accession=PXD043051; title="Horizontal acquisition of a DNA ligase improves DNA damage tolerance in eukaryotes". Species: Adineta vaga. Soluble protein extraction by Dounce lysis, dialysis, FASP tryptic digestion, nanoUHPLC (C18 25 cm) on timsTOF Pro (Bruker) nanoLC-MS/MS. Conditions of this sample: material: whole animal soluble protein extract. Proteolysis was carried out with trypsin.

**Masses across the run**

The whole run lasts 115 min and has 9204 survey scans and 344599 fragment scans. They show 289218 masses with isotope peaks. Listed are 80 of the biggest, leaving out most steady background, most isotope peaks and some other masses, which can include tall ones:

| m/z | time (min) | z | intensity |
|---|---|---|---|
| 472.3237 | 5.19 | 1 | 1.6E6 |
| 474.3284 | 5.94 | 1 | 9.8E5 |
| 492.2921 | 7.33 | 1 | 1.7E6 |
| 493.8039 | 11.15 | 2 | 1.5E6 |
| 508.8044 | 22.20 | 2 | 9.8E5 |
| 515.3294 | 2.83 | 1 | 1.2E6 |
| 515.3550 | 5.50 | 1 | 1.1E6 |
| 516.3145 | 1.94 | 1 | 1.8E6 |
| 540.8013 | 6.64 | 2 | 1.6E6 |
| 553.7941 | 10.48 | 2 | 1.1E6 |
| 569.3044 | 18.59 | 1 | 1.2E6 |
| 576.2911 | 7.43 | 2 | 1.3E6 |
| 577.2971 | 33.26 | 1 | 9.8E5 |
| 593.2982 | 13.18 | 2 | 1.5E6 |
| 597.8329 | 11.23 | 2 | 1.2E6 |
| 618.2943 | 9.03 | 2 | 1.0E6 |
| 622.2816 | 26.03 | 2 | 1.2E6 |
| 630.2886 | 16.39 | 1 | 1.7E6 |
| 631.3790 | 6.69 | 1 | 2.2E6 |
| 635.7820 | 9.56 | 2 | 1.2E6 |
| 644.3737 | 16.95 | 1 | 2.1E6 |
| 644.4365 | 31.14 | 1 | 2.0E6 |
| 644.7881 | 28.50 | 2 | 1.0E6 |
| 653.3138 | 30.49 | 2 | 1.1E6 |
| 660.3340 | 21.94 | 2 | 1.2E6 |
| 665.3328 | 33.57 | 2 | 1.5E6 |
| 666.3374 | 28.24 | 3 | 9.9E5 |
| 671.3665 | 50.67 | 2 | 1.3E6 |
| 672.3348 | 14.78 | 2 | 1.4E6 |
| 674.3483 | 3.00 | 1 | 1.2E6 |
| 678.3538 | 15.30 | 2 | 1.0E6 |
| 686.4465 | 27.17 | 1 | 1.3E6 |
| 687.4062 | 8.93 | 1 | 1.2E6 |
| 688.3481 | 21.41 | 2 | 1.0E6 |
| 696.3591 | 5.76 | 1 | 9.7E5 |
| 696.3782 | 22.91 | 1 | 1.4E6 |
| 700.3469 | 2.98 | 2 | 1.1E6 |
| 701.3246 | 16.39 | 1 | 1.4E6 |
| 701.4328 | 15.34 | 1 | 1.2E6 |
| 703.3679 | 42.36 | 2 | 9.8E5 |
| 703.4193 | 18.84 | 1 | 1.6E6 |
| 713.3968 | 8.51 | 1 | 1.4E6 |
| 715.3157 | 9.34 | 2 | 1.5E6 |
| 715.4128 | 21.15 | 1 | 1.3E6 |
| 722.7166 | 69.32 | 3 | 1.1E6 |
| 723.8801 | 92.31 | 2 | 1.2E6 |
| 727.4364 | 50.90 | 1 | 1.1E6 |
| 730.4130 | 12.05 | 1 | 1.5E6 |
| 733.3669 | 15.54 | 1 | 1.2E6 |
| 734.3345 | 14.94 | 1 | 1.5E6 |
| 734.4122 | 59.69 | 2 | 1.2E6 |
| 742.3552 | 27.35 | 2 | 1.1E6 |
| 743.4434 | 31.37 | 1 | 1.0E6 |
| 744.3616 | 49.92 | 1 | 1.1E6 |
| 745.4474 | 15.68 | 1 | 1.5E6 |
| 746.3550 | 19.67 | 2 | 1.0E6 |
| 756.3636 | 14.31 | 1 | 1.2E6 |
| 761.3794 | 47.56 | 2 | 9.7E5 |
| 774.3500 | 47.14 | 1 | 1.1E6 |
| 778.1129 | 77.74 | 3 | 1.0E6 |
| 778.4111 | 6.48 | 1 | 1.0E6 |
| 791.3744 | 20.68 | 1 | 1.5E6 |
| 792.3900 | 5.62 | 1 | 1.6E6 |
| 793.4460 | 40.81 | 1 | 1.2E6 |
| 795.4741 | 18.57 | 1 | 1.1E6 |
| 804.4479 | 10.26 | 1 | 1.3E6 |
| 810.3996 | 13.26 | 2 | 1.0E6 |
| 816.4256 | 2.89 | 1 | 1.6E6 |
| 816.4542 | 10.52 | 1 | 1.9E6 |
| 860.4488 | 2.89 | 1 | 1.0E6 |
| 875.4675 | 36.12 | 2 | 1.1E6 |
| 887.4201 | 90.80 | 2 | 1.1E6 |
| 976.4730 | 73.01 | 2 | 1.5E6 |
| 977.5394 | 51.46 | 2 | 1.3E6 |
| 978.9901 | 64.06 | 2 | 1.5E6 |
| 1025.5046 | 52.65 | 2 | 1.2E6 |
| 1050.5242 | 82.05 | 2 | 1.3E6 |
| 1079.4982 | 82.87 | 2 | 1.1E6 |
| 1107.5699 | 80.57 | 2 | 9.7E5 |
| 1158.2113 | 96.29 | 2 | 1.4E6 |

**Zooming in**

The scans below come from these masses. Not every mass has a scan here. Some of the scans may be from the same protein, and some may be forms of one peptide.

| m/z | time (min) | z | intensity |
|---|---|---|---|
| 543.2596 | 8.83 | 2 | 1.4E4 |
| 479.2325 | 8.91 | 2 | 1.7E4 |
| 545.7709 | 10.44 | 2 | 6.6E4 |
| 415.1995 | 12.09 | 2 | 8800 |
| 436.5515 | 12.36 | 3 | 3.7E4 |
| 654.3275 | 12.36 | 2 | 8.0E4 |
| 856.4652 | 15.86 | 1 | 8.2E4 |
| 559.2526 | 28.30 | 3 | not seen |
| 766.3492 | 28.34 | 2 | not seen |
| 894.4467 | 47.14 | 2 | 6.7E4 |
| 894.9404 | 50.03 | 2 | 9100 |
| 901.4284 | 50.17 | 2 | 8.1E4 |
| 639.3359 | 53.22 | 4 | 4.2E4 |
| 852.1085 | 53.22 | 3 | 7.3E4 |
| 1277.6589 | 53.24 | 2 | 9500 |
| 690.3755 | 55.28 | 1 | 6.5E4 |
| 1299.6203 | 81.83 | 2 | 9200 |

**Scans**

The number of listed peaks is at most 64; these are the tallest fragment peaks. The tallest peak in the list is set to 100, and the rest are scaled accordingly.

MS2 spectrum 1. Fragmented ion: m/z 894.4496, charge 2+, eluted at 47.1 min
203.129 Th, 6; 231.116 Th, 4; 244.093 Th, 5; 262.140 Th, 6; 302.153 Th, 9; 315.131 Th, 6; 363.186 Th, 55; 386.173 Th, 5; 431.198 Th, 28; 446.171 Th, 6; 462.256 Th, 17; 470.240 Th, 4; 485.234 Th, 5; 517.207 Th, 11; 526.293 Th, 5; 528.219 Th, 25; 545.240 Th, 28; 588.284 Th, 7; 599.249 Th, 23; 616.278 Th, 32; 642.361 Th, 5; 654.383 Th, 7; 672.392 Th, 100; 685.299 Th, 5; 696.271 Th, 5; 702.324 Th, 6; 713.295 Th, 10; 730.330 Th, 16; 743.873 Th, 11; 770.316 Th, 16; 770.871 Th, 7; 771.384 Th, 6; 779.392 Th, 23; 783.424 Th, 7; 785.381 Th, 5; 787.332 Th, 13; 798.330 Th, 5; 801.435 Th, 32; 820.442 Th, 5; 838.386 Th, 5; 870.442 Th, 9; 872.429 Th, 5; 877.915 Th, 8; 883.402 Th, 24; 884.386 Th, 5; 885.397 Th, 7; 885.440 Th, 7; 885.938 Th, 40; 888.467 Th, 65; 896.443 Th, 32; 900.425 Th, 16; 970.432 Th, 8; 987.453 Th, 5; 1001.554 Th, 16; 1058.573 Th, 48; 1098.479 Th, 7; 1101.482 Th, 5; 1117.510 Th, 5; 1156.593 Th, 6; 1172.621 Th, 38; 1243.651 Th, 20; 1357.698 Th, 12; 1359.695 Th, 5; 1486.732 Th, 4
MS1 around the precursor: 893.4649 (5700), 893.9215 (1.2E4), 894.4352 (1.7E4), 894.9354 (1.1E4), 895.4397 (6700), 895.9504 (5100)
Peak identities: 262.140 is y2 +DK, 363.186 is y3 +T, 462.256 is y4 +V, 672.392 is y6 +PL, 801.435 is y7 +E, 888.467 is y8 +S, 1001.554 is y9 +L, 1058.573 is y10 +G, 1172.621 is y11 +N, 1243.651 is y12 +A, 1357.698 is y13 +N, 1486.732 is y14 +E, 743.873 is y14^2+, 779.392 is y15^2+ +A, 231.116 is b2 +VM, 302.153 is b3 +A, 431.198 is b4 +E, 545.240 is b5 +N, 616.278 is b6 +A, 787.332 is b8 +NG, 900.425 is b9 +L, 987.453 is b10 +S, 654.383 is y6-H2O, 783.424 is y7-H2O, 770.871 is y15-NH3^2+, 599.249 is b6-NH3, 713.295 is b7-NH3, 770.316 is b8-NH3, 883.402 is b9-NH3, 970.432 is b10-NH3, 1098.479 is b11-H2O, 588.284 is a6, 872.429 is a9, 885.440 is prec-H2O^2+, 885.938 is prec-NH3^2+, 244.093 is int EN, 315.131 is int AEN, 446.171 is int MAEN
Best candidate: VMAENANGLSEPLVTDK (confidence 99%)
Protein: non-specific serine/threonine protein kinase (EDS130_LOCUS7710, A0A813X2V2, Adineta ricciae)

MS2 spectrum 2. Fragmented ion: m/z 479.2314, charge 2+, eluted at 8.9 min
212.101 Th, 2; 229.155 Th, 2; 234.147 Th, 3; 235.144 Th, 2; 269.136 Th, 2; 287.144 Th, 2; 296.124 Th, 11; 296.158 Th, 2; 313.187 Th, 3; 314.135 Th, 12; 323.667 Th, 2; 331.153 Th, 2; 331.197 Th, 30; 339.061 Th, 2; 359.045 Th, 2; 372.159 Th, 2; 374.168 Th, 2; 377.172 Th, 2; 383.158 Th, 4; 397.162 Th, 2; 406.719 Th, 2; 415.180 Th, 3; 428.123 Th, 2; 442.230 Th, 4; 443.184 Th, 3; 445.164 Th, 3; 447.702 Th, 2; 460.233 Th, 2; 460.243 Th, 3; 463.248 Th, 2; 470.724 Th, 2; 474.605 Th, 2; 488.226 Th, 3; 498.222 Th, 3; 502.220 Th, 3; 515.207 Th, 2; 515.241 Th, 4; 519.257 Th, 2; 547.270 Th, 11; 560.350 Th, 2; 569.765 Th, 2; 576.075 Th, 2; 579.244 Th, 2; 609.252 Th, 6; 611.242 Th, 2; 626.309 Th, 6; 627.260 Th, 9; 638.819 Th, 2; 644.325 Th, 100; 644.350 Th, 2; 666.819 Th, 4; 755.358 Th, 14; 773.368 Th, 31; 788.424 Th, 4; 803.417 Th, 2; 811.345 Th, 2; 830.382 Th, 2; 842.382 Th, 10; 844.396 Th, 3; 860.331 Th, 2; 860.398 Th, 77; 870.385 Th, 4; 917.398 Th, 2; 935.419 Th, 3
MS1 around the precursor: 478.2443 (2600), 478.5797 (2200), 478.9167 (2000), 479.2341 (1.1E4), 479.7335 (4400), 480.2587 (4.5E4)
Peak identities: 234.147 is y2 +SK, 331.197 is y3 +P, 460.243 is y4 +E, 547.270 is y5 +S, 644.325 is y6 +P, 773.368 is y7 +E, 860.398 is y8 +S, 314.135 is b3 +PSE, 498.222 is b5 +PS, 627.260 is b6 +E, 811.345 is b8 +PS, 313.187 is y3-H2O, 442.230 is y4-H2O, 626.309 is y6-H2O, 755.358 is y7-H2O, 842.382 is y8-H2O, 296.124 is b3-H2O, 609.252 is b6-H2O, 470.724 is prec-NH3^2+
Best candidate: PSEPSEPSK (confidence 99%)
Protein: non-specific serine/threonine protein kinase (EDS130_LOCUS7710, A0A813X2V2, Adineta ricciae)

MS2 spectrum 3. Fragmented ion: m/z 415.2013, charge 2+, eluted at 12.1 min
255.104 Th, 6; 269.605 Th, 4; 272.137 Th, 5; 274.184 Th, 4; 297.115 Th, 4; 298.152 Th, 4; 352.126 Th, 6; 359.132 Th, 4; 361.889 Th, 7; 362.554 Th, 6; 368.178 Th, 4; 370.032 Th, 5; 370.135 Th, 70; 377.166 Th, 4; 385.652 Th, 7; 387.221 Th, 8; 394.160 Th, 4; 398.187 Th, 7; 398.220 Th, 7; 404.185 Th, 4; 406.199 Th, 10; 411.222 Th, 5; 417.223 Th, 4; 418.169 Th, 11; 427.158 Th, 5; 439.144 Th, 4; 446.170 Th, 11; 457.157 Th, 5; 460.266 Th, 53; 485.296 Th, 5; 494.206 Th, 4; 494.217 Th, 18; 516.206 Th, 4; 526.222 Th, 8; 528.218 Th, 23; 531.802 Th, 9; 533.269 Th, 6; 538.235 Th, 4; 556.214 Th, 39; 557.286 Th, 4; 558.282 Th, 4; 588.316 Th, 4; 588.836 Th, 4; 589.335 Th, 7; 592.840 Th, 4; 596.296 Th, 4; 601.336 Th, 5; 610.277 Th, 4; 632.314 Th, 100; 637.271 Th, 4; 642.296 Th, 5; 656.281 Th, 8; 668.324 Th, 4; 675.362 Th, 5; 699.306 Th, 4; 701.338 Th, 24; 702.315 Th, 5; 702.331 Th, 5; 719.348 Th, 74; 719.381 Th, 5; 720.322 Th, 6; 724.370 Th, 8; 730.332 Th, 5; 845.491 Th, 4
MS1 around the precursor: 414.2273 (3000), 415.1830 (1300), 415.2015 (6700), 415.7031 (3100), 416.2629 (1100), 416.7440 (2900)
Peak identities: 274.184 is y2 +VR, 460.266 is y3 +W, 632.314 is y5 +GD, 701.338 is y6 +S[Dehydrated], 370.135 is b4, 556.214 is b5 +W, 557.286 is y4-H2O, 352.126 is b4-H2O, 637.271 is b6-H2O, 528.218 is a5, 406.199 is prec-H2O^2+, 359.132 is int GDW
Best candidate: QS[Dehydrated]GDWVR (confidence 50%) / QSGD[Dehydrated]WVR (confidence 5%) / other (confidence 45%)
Same sequence; the site is what is uncertain.
Protein: non-specific serine/threonine protein kinase (EDS130_LOCUS7710, A0A813X2V2, Adineta ricciae), if the peptide is right

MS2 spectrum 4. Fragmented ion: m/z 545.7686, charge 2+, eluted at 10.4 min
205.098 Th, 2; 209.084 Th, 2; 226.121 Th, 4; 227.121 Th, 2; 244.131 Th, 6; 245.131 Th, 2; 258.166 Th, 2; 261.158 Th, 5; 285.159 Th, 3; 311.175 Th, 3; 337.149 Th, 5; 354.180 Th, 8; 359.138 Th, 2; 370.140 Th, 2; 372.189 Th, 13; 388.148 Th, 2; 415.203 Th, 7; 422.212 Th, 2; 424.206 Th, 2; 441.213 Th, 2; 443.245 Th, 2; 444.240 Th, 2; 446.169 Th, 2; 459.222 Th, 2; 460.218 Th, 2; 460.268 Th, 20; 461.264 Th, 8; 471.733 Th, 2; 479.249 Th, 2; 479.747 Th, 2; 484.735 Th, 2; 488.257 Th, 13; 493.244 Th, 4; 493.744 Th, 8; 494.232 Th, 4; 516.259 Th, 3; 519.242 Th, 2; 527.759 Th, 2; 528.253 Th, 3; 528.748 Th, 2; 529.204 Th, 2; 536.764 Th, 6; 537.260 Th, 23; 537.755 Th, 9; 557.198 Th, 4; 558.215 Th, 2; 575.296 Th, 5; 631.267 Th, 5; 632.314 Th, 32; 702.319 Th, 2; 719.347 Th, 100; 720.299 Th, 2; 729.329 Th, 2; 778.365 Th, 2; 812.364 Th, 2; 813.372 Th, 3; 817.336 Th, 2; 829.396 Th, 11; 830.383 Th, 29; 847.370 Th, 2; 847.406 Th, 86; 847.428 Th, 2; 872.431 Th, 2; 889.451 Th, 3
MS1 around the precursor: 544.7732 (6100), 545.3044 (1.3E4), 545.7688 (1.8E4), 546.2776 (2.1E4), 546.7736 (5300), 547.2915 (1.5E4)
Peak identities: 460.268 is y3 +WVR, 575.296 is y4 +D, 632.314 is y5 +G, 719.347 is y6 +S, 847.406 is y7 +Q, 424.206 is y7^2+, 488.257 is y8^2+ +K, 244.131 is b2 +DK, 372.189 is b3 +Q, 459.222 is b4 +S, 631.267 is b6 +GD, 817.336 is b7 +W, 443.245 is y3-NH3, 702.319 is y6-NH3, 829.396 is y7-H2O, 830.383 is y7-NH3, 415.203 is y7-H2O^2+, 479.249 is y8-H2O^2+, 479.747 is y8-NH3^2+, 226.121 is b2-H2O, 354.180 is b3-H2O, 441.213 is b4-H2O, 536.764 is prec-H2O^2+, 537.260 is prec-NH3^2+, 359.138 is int GDW, 388.148 is int QSGD, 446.169 is int SGDW
Best candidate: DKQSGDWVR (confidence 99%)
Protein: non-specific serine/threonine protein kinase (EDS130_LOCUS7710, A0A813X2V2, Adineta ricciae)

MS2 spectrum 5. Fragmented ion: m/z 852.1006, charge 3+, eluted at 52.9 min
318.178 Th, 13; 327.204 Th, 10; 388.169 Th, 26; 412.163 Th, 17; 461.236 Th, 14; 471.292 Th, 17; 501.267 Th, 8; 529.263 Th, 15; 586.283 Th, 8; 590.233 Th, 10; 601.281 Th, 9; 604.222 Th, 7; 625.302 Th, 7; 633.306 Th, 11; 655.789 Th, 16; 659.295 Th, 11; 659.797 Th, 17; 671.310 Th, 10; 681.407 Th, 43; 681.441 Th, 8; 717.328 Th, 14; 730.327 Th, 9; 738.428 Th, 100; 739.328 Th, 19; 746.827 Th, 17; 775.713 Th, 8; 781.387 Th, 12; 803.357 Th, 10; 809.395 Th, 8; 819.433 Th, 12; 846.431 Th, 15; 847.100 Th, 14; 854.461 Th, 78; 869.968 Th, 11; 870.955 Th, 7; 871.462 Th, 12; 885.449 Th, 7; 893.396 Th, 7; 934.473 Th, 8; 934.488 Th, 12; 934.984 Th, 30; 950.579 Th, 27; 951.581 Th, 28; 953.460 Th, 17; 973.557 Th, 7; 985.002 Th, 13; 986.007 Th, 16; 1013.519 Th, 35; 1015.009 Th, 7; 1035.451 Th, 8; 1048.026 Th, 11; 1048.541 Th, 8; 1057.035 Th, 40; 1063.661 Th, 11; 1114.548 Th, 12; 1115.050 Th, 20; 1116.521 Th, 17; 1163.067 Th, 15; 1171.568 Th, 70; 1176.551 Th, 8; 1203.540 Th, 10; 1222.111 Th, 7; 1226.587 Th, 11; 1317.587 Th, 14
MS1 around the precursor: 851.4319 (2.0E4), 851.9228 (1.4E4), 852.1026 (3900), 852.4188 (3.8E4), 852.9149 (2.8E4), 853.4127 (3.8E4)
Peak identities: 681.407 is y6, 738.428 is y7 +G, 950.579 is y9 +VL, 1063.661 is y10 +I, 819.433 is y15^2+, 869.968 is y16^2+ +T, 934.488 is y17^2+ +E, 985.002 is y18^2+ +T, 1013.519 is y19^2+ +G, 1057.035 is y20^2+ +S, 1114.548 is y21^2+ +D, 1171.568 is y22^2+ +N, 781.387 is y22^3+, 327.204 is b3 +LVN, 529.263 is b5 +DS, 586.283 is b6 +G, 1048.026 is y20-H2O^2+, 1163.067 is y22-NH3^2+, 501.267 is a5, 846.431 is prec-NH3^3+, 951.581 is y9 iso1, 1115.050 is y21^2+ iso1
Best candidate: LVNDSGTETADC[Carbamidomethyl]EVIVLGPPSKPR (confidence 99%)
Protein: non-specific serine/threonine protein kinase (EDS130_LOCUS7710, A0A813X2V2, Adineta ricciae)
Further peaks fit a co-eluting peptide: AESEAIEYQPIPLNK [z=2] - 471.292 is y4, 601.281 is b6, 730.327 is b7, 893.396 is b8

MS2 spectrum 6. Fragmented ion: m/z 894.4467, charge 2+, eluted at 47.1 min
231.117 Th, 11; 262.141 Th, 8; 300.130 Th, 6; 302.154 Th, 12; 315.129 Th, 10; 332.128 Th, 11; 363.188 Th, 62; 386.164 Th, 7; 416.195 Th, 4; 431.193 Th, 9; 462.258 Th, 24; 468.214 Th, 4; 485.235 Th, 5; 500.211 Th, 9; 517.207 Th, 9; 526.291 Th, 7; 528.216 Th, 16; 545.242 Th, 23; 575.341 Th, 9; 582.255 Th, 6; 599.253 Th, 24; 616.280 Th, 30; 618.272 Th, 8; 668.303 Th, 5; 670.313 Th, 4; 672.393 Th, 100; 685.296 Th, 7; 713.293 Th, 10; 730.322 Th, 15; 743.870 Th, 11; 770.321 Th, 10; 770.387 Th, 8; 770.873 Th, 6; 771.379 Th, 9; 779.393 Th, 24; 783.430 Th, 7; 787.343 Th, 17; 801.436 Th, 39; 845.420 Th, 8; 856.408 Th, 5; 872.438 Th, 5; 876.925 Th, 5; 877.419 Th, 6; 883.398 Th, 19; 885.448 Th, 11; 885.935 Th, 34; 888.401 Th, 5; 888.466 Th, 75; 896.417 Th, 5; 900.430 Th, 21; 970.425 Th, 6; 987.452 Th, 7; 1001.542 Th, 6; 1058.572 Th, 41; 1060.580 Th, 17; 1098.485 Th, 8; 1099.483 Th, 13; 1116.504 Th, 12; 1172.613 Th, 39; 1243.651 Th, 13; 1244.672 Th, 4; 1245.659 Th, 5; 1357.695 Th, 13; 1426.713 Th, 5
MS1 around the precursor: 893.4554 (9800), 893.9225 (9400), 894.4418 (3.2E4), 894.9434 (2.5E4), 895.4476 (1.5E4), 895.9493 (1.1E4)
Same precursor as scan 1 and at about the same time. Shared peaks include scan 1's y8, y9, y10, y11, y12, y13, y14^2+ and y15^2+.
Peak identities: 262.141 is y2 +DK, 363.188 is y3 +T, 462.258 is y4 +V, 575.341 is y5 +L, 672.393 is y6 +P, 801.436 is y7 +E, 888.466 is y8 +S, 1001.542 is y9 +L, 1058.572 is y10 +G, 1172.613 is y11 +N, 1243.651 is y12 +A, 1357.695 is y13 +N, 743.870 is y14^2+ +E, 779.393 is y15^2+ +A, 231.117 is b2 +VM, 302.154 is b3 +A, 431.193 is b4 +E, 545.242 is b5 +N, 616.280 is b6 +A, 730.322 is b7 +N, 787.343 is b8 +G, 900.430 is b9 +L, 987.452 is b10 +S, 1116.504 is b11 +E, 783.430 is y7-H2O, 770.387 is y15-H2O^2+, 770.873 is y15-NH3^2+, 528.216 is b5-NH3, 599.253 is b6-NH3, 713.293 is b7-NH3, 770.321 is b8-NH3, 883.398 is b9-NH3, 970.425 is b10-NH3, 1098.485 is b11-H2O, 1099.483 is b11-NH3, 885.448 is prec-H2O^2+, 885.935 is prec-NH3^2+, 300.130 is int NAN, 315.129 is int AEN, 332.128 is int MAE, 386.164 is int AENA, 526.291 is int PLVTD, 771.379 is y15-NH3^2+ iso1
Best candidate: VMAENANGLSEPLVTDK (confidence 99%)
Protein: non-specific serine/threonine protein kinase (EDS130_LOCUS7710, A0A813X2V2, Adineta ricciae)

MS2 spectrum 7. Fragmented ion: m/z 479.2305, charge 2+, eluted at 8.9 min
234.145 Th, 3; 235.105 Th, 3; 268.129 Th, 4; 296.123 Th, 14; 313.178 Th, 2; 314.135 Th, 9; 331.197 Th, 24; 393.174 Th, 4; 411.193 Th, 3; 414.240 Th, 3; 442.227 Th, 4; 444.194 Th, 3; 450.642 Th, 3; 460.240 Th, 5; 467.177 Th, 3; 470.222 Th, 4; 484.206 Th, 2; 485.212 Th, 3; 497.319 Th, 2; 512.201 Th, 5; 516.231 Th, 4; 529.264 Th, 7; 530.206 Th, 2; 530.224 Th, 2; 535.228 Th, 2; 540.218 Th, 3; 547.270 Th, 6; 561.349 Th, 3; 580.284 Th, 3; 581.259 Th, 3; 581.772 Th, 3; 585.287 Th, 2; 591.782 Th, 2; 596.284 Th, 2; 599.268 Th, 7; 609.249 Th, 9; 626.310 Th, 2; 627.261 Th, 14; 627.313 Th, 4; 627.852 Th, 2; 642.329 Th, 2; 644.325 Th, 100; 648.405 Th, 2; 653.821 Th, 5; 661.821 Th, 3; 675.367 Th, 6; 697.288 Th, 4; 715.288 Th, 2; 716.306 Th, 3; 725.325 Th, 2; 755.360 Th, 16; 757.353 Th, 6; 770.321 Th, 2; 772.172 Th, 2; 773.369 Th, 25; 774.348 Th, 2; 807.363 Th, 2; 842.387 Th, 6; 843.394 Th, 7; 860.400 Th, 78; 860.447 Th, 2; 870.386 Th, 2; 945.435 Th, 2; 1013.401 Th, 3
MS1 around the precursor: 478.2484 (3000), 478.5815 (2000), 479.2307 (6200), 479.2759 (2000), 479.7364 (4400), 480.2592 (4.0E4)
The same precursor as scan 2 and at about the same time. Shared peaks include scan 2's b6, y2, y3, y4, y5, y6, y7 and y8.
Peak identities: 234.145 is y2 +SK, 331.197 is y3 +P, 460.240 is y4 +E, 547.270 is y5 +S, 644.325 is y6 +P, 773.369 is y7 +E, 860.400 is y8 +S, 314.135 is b3 +PSE, 627.261 is b6 +PSE, 442.227 is y4-H2O, 529.264 is y5-H2O, 626.310 is y6-H2O, 755.360 is y7-H2O, 842.387 is y8-H2O, 296.123 is b3-H2O, 393.174 is b4-H2O, 609.249 is b6-H2O, 599.268 is a6, 470.222 is prec-H2O^2+
Best candidate: PSEPSEPSK (confidence 99%)
Protein: non-specific serine/threonine protein kinase (EDS130_LOCUS7710, A0A813X2V2, Adineta ricciae)

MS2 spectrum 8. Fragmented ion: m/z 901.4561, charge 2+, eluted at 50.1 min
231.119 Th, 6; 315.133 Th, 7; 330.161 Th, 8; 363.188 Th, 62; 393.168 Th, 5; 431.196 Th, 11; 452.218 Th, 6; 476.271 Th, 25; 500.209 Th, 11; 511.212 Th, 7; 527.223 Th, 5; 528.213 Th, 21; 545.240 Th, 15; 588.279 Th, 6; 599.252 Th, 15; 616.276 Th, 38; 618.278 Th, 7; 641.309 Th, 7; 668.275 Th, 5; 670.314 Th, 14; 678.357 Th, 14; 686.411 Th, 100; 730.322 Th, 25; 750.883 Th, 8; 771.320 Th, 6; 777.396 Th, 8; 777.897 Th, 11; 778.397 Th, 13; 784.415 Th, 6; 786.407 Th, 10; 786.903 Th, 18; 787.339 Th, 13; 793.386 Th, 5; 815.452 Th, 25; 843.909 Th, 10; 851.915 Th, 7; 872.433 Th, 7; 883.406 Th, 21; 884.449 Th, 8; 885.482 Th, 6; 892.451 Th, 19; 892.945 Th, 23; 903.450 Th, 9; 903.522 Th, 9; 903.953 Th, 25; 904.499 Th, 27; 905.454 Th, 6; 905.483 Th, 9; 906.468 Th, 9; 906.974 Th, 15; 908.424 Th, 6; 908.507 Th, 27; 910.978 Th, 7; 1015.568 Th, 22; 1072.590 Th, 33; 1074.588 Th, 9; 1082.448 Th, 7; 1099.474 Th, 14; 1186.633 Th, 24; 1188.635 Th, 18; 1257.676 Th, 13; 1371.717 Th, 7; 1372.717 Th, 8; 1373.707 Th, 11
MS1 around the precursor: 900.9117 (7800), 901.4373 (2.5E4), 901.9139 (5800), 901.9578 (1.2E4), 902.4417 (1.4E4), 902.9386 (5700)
Peak identities: none
Best candidate: none found

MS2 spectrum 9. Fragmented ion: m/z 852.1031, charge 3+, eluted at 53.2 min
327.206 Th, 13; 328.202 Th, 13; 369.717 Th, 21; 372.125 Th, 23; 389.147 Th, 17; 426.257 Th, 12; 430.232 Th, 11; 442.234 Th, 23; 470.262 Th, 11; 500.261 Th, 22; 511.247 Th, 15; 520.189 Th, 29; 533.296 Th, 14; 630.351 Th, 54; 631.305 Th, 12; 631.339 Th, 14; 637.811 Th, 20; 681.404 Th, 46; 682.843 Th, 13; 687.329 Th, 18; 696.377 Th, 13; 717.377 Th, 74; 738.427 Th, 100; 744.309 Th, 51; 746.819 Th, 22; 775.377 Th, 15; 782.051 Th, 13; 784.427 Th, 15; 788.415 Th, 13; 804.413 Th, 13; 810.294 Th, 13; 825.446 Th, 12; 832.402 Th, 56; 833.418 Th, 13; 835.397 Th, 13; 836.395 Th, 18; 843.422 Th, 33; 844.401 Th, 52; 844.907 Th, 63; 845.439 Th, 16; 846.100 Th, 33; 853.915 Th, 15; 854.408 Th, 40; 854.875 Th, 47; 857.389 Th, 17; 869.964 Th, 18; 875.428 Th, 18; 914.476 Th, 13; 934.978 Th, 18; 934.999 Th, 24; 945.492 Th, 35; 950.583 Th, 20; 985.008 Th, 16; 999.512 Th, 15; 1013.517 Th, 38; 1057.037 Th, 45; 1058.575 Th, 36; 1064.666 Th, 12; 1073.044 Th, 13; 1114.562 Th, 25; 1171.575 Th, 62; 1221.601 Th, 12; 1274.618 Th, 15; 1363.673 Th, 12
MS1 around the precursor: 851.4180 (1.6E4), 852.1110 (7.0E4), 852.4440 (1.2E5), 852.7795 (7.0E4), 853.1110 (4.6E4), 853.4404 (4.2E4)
The same precursor as scan 5 and at about the same time. Recurring here: that scan's y7, y9, y16^2+, y18^2+, y19^2+, y20^2+, y21^2+ and y22^2+.
Peak identities: 681.404 is y6, 738.427 is y7 +G, 369.717 is y7^2+, 426.257 is y8^2+ +L, 950.583 is y9 +V, 869.964 is y16^2+, 985.008 is y18^2+ +TE, 1013.517 is y19^2+ +G, 1057.037 is y20^2+ +S, 1114.562 is y21^2+ +D, 1171.575 is y22^2+ +N, 327.206 is b3 +LVN, 442.234 is b4 +D, 687.329 is b7 +SGT, 511.247 is b5-H2O, 846.100 is prec-H2O^3+, 389.147 is int C[Carbamidomethyl]EV
Best candidate: LVNDSGTETADC[Carbamidomethyl]EVIVLGPPSKPR (confidence 90%)
Protein: non-specific serine/threonine protein kinase (EDS130_LOCUS7710, A0A813X2V2, Adineta ricciae)

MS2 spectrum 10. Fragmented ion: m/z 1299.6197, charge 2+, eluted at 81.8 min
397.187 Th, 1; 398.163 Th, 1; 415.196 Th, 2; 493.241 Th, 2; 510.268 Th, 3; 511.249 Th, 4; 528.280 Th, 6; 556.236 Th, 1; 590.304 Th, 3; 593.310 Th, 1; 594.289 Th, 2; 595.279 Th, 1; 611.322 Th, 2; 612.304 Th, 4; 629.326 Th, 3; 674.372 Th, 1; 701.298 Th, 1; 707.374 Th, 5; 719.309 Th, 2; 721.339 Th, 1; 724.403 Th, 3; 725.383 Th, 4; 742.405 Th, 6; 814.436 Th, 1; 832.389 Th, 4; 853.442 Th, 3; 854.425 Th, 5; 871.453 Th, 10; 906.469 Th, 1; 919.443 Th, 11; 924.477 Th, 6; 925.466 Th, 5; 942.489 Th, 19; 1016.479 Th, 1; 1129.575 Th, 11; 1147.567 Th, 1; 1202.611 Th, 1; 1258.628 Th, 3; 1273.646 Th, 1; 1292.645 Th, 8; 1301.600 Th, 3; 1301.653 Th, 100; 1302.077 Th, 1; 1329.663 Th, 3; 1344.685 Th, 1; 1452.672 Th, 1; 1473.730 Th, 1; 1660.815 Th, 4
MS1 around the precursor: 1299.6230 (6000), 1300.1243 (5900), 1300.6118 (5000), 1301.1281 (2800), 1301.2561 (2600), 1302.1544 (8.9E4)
Peak identities: 590.304 is y4, 721.339 is y5 +M, 398.163 is b4, 511.249 is b5 +I, 612.304 is b6 +T, 725.383 is b7 +L, 854.425 is b8 +E, 925.466 is b9 +A, 493.241 is b5-H2O, 594.289 is b6-H2O, 595.279 is b6-NH3, 707.374 is b7-H2O
Best candidate: [Gln->pyro-Glu]-QGQTITLEAPYAAEPLPNMTWQR (confidence 90%)
Protein: non-specific serine/threonine protein kinase (EDS130_LOCUS7710, A0A813X2V2, Adineta ricciae)

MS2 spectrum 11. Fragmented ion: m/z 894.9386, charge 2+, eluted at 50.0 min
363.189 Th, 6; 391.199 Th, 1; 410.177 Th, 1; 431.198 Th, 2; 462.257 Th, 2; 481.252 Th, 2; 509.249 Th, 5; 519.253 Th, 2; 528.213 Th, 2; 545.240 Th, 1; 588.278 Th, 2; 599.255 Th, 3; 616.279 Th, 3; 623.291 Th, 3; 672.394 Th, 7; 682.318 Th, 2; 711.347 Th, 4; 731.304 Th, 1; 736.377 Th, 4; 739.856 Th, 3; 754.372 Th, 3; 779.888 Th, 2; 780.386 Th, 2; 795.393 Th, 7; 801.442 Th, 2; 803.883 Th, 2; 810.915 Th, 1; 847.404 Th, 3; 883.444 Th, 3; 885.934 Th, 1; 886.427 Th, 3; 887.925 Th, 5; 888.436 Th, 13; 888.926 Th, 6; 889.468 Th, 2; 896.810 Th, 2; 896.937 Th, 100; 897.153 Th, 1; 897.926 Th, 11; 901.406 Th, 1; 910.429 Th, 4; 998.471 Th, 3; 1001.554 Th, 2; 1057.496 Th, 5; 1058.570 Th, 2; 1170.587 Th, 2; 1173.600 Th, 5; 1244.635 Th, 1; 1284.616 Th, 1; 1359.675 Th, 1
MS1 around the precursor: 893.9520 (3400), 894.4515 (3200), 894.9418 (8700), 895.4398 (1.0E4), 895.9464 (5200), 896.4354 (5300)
Compared with scan 1, this peptide measures about 0.98 Da heavier. The peaks in common include scan 1's b5, b6, y3, y4, y6, y7, y9 and y10. Shifted by that mass, divided by the ion's charge: scan 1's b9 to 901.406, y11 to 1173.600, y12 to 1244.635, y15^2+ to 779.888.
Peak identities: 363.189 is y3 +TDK, 462.257 is y4 +V, 672.394 is y6 +PL, 801.442 is y7 +E, 1001.554 is y9 +LS, 1058.570 is y10 +G, 1173.600 is y11 +N[Deamidated], 1244.635 is y12 +A, 779.888 is y15^2+ +AEN, 431.198 is b4, 545.240 is b5 +N, 616.279 is b6 +A, 731.304 is b7 +N[Deamidated], 901.406 is b9 +GL, 528.213 is b5-NH3, 599.255 is b6-NH3, 885.934 is prec-H2O^2+, 886.427 is prec-NH3^2+, 780.386 is y15^2+ iso1
Best candidate: VMAENAN[Deamidated]GLSEPLVTDK (confidence 99%)
Protein: non-specific serine/threonine protein kinase (EDS130_LOCUS7710, A0A813X2V2, Adineta ricciae)

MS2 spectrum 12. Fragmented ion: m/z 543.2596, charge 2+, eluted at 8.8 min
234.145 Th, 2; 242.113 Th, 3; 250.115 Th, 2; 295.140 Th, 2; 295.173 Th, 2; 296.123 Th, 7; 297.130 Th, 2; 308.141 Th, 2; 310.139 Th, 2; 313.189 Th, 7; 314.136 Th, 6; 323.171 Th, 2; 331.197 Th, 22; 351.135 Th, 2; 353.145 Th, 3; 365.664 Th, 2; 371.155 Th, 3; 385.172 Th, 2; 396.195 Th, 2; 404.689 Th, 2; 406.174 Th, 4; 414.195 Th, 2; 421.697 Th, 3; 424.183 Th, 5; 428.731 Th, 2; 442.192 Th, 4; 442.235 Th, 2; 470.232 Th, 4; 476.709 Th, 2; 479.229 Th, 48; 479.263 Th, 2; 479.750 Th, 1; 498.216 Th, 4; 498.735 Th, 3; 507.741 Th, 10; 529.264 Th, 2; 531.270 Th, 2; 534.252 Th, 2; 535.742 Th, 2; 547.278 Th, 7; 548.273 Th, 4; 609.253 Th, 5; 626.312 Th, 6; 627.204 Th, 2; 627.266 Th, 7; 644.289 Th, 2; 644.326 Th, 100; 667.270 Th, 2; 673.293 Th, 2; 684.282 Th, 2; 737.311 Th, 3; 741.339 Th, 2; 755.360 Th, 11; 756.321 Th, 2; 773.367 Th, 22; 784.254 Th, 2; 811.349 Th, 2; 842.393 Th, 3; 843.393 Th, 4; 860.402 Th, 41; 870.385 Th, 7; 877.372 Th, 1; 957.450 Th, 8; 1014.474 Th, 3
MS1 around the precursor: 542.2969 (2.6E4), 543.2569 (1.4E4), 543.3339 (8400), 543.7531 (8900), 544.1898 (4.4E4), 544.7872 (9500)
Relative to scan 2, this peptide measures about 128.06 Da heavier. Recurring here: scan 2's y2, y3, y5, y6, y7 and y8. Moved by the same mass: that scan's b3 to 442.192 (b5 here).
Peak identities: 234.145 is y2 +SK, 331.197 is y3 +P, 547.278 is y5 +SE, 644.326 is y6 +P, 773.367 is y7 +E, 860.402 is y8 +S, 957.450 is y9 +P, 479.229 is y9^2+, 1014.474 is y10 +G, 507.741 is y10^2+, 442.192 is b5, 313.189 is y3-H2O, 442.235 is y4-H2O, 529.264 is y5-H2O, 626.312 is y6-H2O, 755.360 is y7-H2O, 842.393 is y8-H2O, 421.697 is y8-H2O^2+, 498.735 is y10-H2O^2+, 295.140 is b4-H2O, 424.183 is b5-H2O, 737.311 is b8-H2O, 414.195 is a5, 534.252 is prec-H2O^2+, 242.113 is int GPS, 296.123 is int PSE-H2O, 314.136 is int PSE, 371.155 is int GPSE, 498.216 is int PSEPS, 627.266 is int PSEPSE
Best candidate: AGPSEPSEPSK (confidence 99%)
Protein: non-specific serine/threonine protein kinase (EDS130_LOCUS7710, A0A813X2V2, Adineta ricciae)

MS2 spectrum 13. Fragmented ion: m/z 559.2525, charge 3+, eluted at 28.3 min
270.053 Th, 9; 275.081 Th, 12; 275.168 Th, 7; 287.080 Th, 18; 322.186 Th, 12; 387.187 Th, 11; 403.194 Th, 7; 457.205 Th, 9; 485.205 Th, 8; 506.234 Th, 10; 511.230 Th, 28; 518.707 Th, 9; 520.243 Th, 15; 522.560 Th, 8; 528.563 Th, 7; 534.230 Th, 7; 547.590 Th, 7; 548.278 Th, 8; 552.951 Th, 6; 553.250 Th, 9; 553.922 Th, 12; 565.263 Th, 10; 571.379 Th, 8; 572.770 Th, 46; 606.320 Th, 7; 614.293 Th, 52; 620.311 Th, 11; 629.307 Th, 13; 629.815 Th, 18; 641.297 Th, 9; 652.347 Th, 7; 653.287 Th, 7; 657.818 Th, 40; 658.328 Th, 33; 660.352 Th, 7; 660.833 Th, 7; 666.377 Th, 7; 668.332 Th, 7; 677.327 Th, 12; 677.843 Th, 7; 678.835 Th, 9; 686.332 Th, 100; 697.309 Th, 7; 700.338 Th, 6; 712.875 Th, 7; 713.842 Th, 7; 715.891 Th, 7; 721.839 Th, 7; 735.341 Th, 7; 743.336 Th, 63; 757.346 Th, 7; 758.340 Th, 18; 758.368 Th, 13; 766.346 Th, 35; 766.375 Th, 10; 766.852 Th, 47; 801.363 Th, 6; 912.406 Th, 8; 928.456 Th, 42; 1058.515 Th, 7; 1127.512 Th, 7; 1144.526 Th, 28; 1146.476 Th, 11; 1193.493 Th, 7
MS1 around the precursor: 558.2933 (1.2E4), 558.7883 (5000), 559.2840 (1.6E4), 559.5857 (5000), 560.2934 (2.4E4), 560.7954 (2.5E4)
Peak identities: 322.186 is y2 +FR, 614.293 is y4 +YE, 743.336 is y5 +E, 928.456 is y7 +GK, 1144.526 is y9 +SE, 572.770 is y9^2+, 629.307 is y10^2+ +L, 657.818 is y11^2+ +G, 686.332 is y12^2+ +G, 766.346 is y13^2+ +C[Carbamidomethyl], 511.230 is y13^3+, 520.243 is y8-H2O^2+, 1127.512 is y9-NH3, 620.311 is y10-H2O^2+, 677.327 is y12-H2O^2+, 757.346 is y13-H2O^2+, 801.363 is y14-NH3^2+, 287.080 is b3-H2O, 553.250 is prec-H2O^3+, 275.081 is int C[Carbamidomethyl]GG, 387.187 is int GLSE, 766.852 is y13^2+ iso1
Best candidate: GSC[Carbamidomethyl]GGLSEGKEYEFR (confidence 99%)
Protein: non-specific serine/threonine protein kinase (EDS130_LOCUS7710, A0A813X2V2, Adineta ricciae)

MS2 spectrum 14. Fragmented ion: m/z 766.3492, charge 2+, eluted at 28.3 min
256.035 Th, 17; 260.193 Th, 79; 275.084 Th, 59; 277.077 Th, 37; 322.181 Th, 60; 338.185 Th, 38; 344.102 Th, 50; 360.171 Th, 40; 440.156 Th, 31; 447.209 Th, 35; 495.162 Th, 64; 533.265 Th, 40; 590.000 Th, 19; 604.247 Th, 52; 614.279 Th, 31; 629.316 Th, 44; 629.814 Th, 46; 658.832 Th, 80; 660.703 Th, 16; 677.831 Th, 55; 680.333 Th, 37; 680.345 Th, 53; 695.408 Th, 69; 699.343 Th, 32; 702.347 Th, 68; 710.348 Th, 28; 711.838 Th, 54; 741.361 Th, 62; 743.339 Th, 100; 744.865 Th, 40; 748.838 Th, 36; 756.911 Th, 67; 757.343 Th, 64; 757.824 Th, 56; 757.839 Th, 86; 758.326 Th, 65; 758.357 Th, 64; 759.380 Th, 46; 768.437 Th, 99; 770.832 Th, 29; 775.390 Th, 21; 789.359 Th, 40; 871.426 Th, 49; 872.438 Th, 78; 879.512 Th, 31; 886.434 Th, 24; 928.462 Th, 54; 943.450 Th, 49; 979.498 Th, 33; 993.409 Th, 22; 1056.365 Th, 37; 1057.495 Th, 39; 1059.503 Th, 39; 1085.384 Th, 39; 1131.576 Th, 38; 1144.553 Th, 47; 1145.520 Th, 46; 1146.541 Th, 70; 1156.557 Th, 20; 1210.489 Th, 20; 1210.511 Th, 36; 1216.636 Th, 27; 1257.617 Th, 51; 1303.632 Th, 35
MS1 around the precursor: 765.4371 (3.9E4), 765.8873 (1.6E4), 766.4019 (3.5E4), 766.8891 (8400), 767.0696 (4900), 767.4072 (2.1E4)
Against scan 13, this peptide measures about 144.05 Da lighter. The peaks in common include that scan's y2, y5, y7 and y10^2+.
Peak identities: 322.181 is y2 +FR, 743.339 is y5 +EYE, 871.426 is y6 +K, 928.462 is y7 +G, 1057.495 is y8 +E, 1257.617 is y10 +LS, 629.316 is y10^2+, 275.084 is b3 +C[Carbamidomethyl]GG, 604.247 is b6 +LSE, 789.359 is b8 +GK, 1210.511 is b11 +EYE, 677.831 is y12-NH3^2+, 757.343 is prec-H2O^2+, 757.839 is prec-NH3^2+, 629.814 is y10^2+ iso1
Best candidate: C[Carbamidomethyl]GGLSEGKEYEFR (confidence 98%)
Protein: non-specific serine/threonine protein kinase (EDS130_LOCUS7710, A0A813X2V2, Adineta ricciae)

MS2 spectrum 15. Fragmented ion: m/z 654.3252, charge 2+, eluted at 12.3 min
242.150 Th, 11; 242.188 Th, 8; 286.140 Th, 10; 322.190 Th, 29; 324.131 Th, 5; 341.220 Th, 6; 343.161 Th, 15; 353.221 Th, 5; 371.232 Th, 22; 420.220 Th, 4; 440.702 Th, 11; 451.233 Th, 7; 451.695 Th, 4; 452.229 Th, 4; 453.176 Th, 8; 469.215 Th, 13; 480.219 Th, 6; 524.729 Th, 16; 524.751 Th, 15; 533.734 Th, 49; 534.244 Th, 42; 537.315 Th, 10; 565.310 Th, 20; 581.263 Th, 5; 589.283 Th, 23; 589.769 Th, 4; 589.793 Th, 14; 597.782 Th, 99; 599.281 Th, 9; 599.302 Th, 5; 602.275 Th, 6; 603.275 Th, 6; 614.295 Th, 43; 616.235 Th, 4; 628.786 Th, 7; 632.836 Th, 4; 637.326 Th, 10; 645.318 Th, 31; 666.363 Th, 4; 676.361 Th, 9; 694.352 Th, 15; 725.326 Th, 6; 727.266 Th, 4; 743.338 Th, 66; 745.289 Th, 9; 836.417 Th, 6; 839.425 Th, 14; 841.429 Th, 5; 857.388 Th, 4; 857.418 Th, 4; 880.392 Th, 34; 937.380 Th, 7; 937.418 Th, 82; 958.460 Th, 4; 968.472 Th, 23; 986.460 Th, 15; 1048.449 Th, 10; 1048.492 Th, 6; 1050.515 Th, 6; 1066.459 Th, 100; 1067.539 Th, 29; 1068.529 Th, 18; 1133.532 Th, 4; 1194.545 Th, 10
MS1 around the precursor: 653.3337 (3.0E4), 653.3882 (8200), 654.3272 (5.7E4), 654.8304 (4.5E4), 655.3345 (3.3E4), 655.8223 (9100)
Peak identities: 322.190 is y2 +FR, 451.233 is y3 +E, 614.295 is y4 +Y, 743.338 is y5 +E, 880.392 is y6 +H, 440.702 is y6^2+, 937.418 is y7 +G, 469.215 is y7^2+, 1066.459 is y8 +E, 533.734 is y8^2+, 1194.545 is y9 +K, 597.782 is y9^2+, 242.188 is b2 +LK, 371.232 is b3 +E, 565.310 is b5 +GH, 694.352 is b6 +E, 857.418 is b7 +Y, 986.460 is b8 +E, 1133.532 is b9 +F, 725.326 is y5-H2O, 1048.449 is y8-H2O, 524.729 is y8-H2O^2+, 353.221 is b3-H2O, 537.315 is a5, 666.363 is a6, 958.460 is a8, 645.318 is prec-H2O^2+, 324.131 is int EGH, 452.229 is int KEGH, 453.176 is int EGHE
Best candidate: LKEGHEYEFR (confidence 99%)
Protein: non-specific serine/threonine protein kinase (EDS130_LOCUS7710, A0A813X2V2, Adineta ricciae)

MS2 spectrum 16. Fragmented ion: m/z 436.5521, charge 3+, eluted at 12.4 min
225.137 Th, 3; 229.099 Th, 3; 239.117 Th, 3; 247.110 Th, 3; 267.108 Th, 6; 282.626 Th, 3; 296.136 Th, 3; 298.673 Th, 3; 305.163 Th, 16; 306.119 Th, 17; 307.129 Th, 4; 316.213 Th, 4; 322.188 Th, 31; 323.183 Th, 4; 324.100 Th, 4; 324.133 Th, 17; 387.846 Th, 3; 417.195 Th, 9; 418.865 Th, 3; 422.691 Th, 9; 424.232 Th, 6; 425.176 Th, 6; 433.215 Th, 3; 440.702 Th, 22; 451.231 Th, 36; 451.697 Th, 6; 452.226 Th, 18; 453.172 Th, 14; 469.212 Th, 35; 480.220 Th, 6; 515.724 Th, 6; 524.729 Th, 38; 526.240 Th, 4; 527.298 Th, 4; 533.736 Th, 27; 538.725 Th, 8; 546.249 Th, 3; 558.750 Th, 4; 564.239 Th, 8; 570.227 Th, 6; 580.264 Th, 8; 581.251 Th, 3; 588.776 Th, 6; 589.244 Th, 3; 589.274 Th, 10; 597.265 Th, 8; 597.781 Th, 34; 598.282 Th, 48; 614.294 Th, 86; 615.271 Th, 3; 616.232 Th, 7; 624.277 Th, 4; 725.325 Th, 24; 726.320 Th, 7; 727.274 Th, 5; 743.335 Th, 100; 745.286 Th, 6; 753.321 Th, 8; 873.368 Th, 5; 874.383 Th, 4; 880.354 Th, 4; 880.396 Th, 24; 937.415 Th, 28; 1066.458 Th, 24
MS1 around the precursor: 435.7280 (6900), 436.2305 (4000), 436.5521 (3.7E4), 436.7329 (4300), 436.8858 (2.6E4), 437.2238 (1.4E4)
The same neutral mass as scan 15, at another charge and at about the same time. Recurring here: scan 15's y5, y6, y6^2+, y7, y7^2+, y8, y8^2+ and y9^2+.
Peak identities: 322.188 is y2 +FR, 451.231 is y3 +E, 614.294 is y4 +Y, 743.335 is y5 +E, 880.396 is y6 +H, 440.702 is y6^2+, 937.415 is y7 +G, 469.212 is y7^2+, 1066.458 is y8 +E, 533.736 is y8^2+, 597.781 is y9^2+ +K, 305.163 is y2-NH3, 597.265 is y4-NH3, 725.325 is y5-H2O, 524.729 is y8-H2O^2+, 588.776 is y9-H2O^2+, 558.750 is b9-NH3^2+, 267.108 is int HE, 306.119 is int EGH-H2O, 324.133 is int EGH, 452.226 is int KEGH, 453.172 is int EGHE, 598.282 is y9^2+ iso1
Best candidate: LKEGHEYEFR (confidence 99%)
Protein: non-specific serine/threonine protein kinase (EDS130_LOCUS7710, A0A813X2V2, Adineta ricciae)

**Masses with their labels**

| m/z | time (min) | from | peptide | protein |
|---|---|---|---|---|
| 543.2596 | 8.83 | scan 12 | AGPSEPSEPSK | non-specific serine/threonine protein kinase (A0A813X2V2) |
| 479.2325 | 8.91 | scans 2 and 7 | PSEPSEPSK | non-specific serine/threonine protein kinase (A0A813X2V2) |
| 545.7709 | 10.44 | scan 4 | DKQSGDWVR | non-specific serine/threonine protein kinase (A0A813X2V2) |
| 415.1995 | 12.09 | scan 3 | QS[Dehydrated]GDWVR (uncertain) | non-specific serine/threonine protein kinase (A0A813X2V2), if the peptide is right |
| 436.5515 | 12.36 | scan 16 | LKEGHEYEFR | non-specific serine/threonine protein kinase (A0A813X2V2) |
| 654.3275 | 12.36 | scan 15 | LKEGHEYEFR | non-specific serine/threonine protein kinase (A0A813X2V2) |
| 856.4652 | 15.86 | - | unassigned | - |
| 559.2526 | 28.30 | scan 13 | GSC[Carbamidomethyl]GGLSEGKEYEFR | non-specific serine/threonine protein kinase (A0A813X2V2) |
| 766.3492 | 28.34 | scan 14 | C[Carbamidomethyl]GGLSEGKEYEFR | non-specific serine/threonine protein kinase (A0A813X2V2) |
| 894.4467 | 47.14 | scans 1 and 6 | VMAENANGLSEPLVTDK | non-specific serine/threonine protein kinase (A0A813X2V2) |
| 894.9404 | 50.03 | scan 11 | VMAENAN[Deamidated]GLSEPLVTDK | non-specific serine/threonine protein kinase (A0A813X2V2) |
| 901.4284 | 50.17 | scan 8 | unassigned | - |
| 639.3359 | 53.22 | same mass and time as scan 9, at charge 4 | LVNDSGTETADC[Carbamidomethyl]EVIVLGPPSKPR | non-specific serine/threonine protein kinase (A0A813X2V2) |
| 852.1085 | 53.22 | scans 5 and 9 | LVNDSGTETADC[Carbamidomethyl]EVIVLGPPSKPR | non-specific serine/threonine protein kinase (A0A813X2V2) |
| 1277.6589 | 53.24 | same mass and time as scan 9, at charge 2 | LVNDSGTETADC[Carbamidomethyl]EVIVLGPPSKPR | non-specific serine/threonine protein kinase (A0A813X2V2) |
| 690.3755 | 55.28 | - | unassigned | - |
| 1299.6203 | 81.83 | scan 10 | [Gln->pyro-Glu]-QGQTITLEAPYAAEPLPNMTWQR | non-specific serine/threonine protein kinase (A0A813X2V2) |

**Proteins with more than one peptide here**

- Scans 1, 2, 4, 5, 6, 7, 9, 10, 11, 12, 13, 14, 15 and 16: 9 peptides of non-specific serine/threonine protein kinase (EDS130_LOCUS7710, A0A813X2V2, Adineta ricciae). These scans cover residues 1622-1636, 1643-1653, 1678-1700, 1739-1762, 1799-1807 and 1822-1848 of its 6378 residues. Scan 3 may belong here too.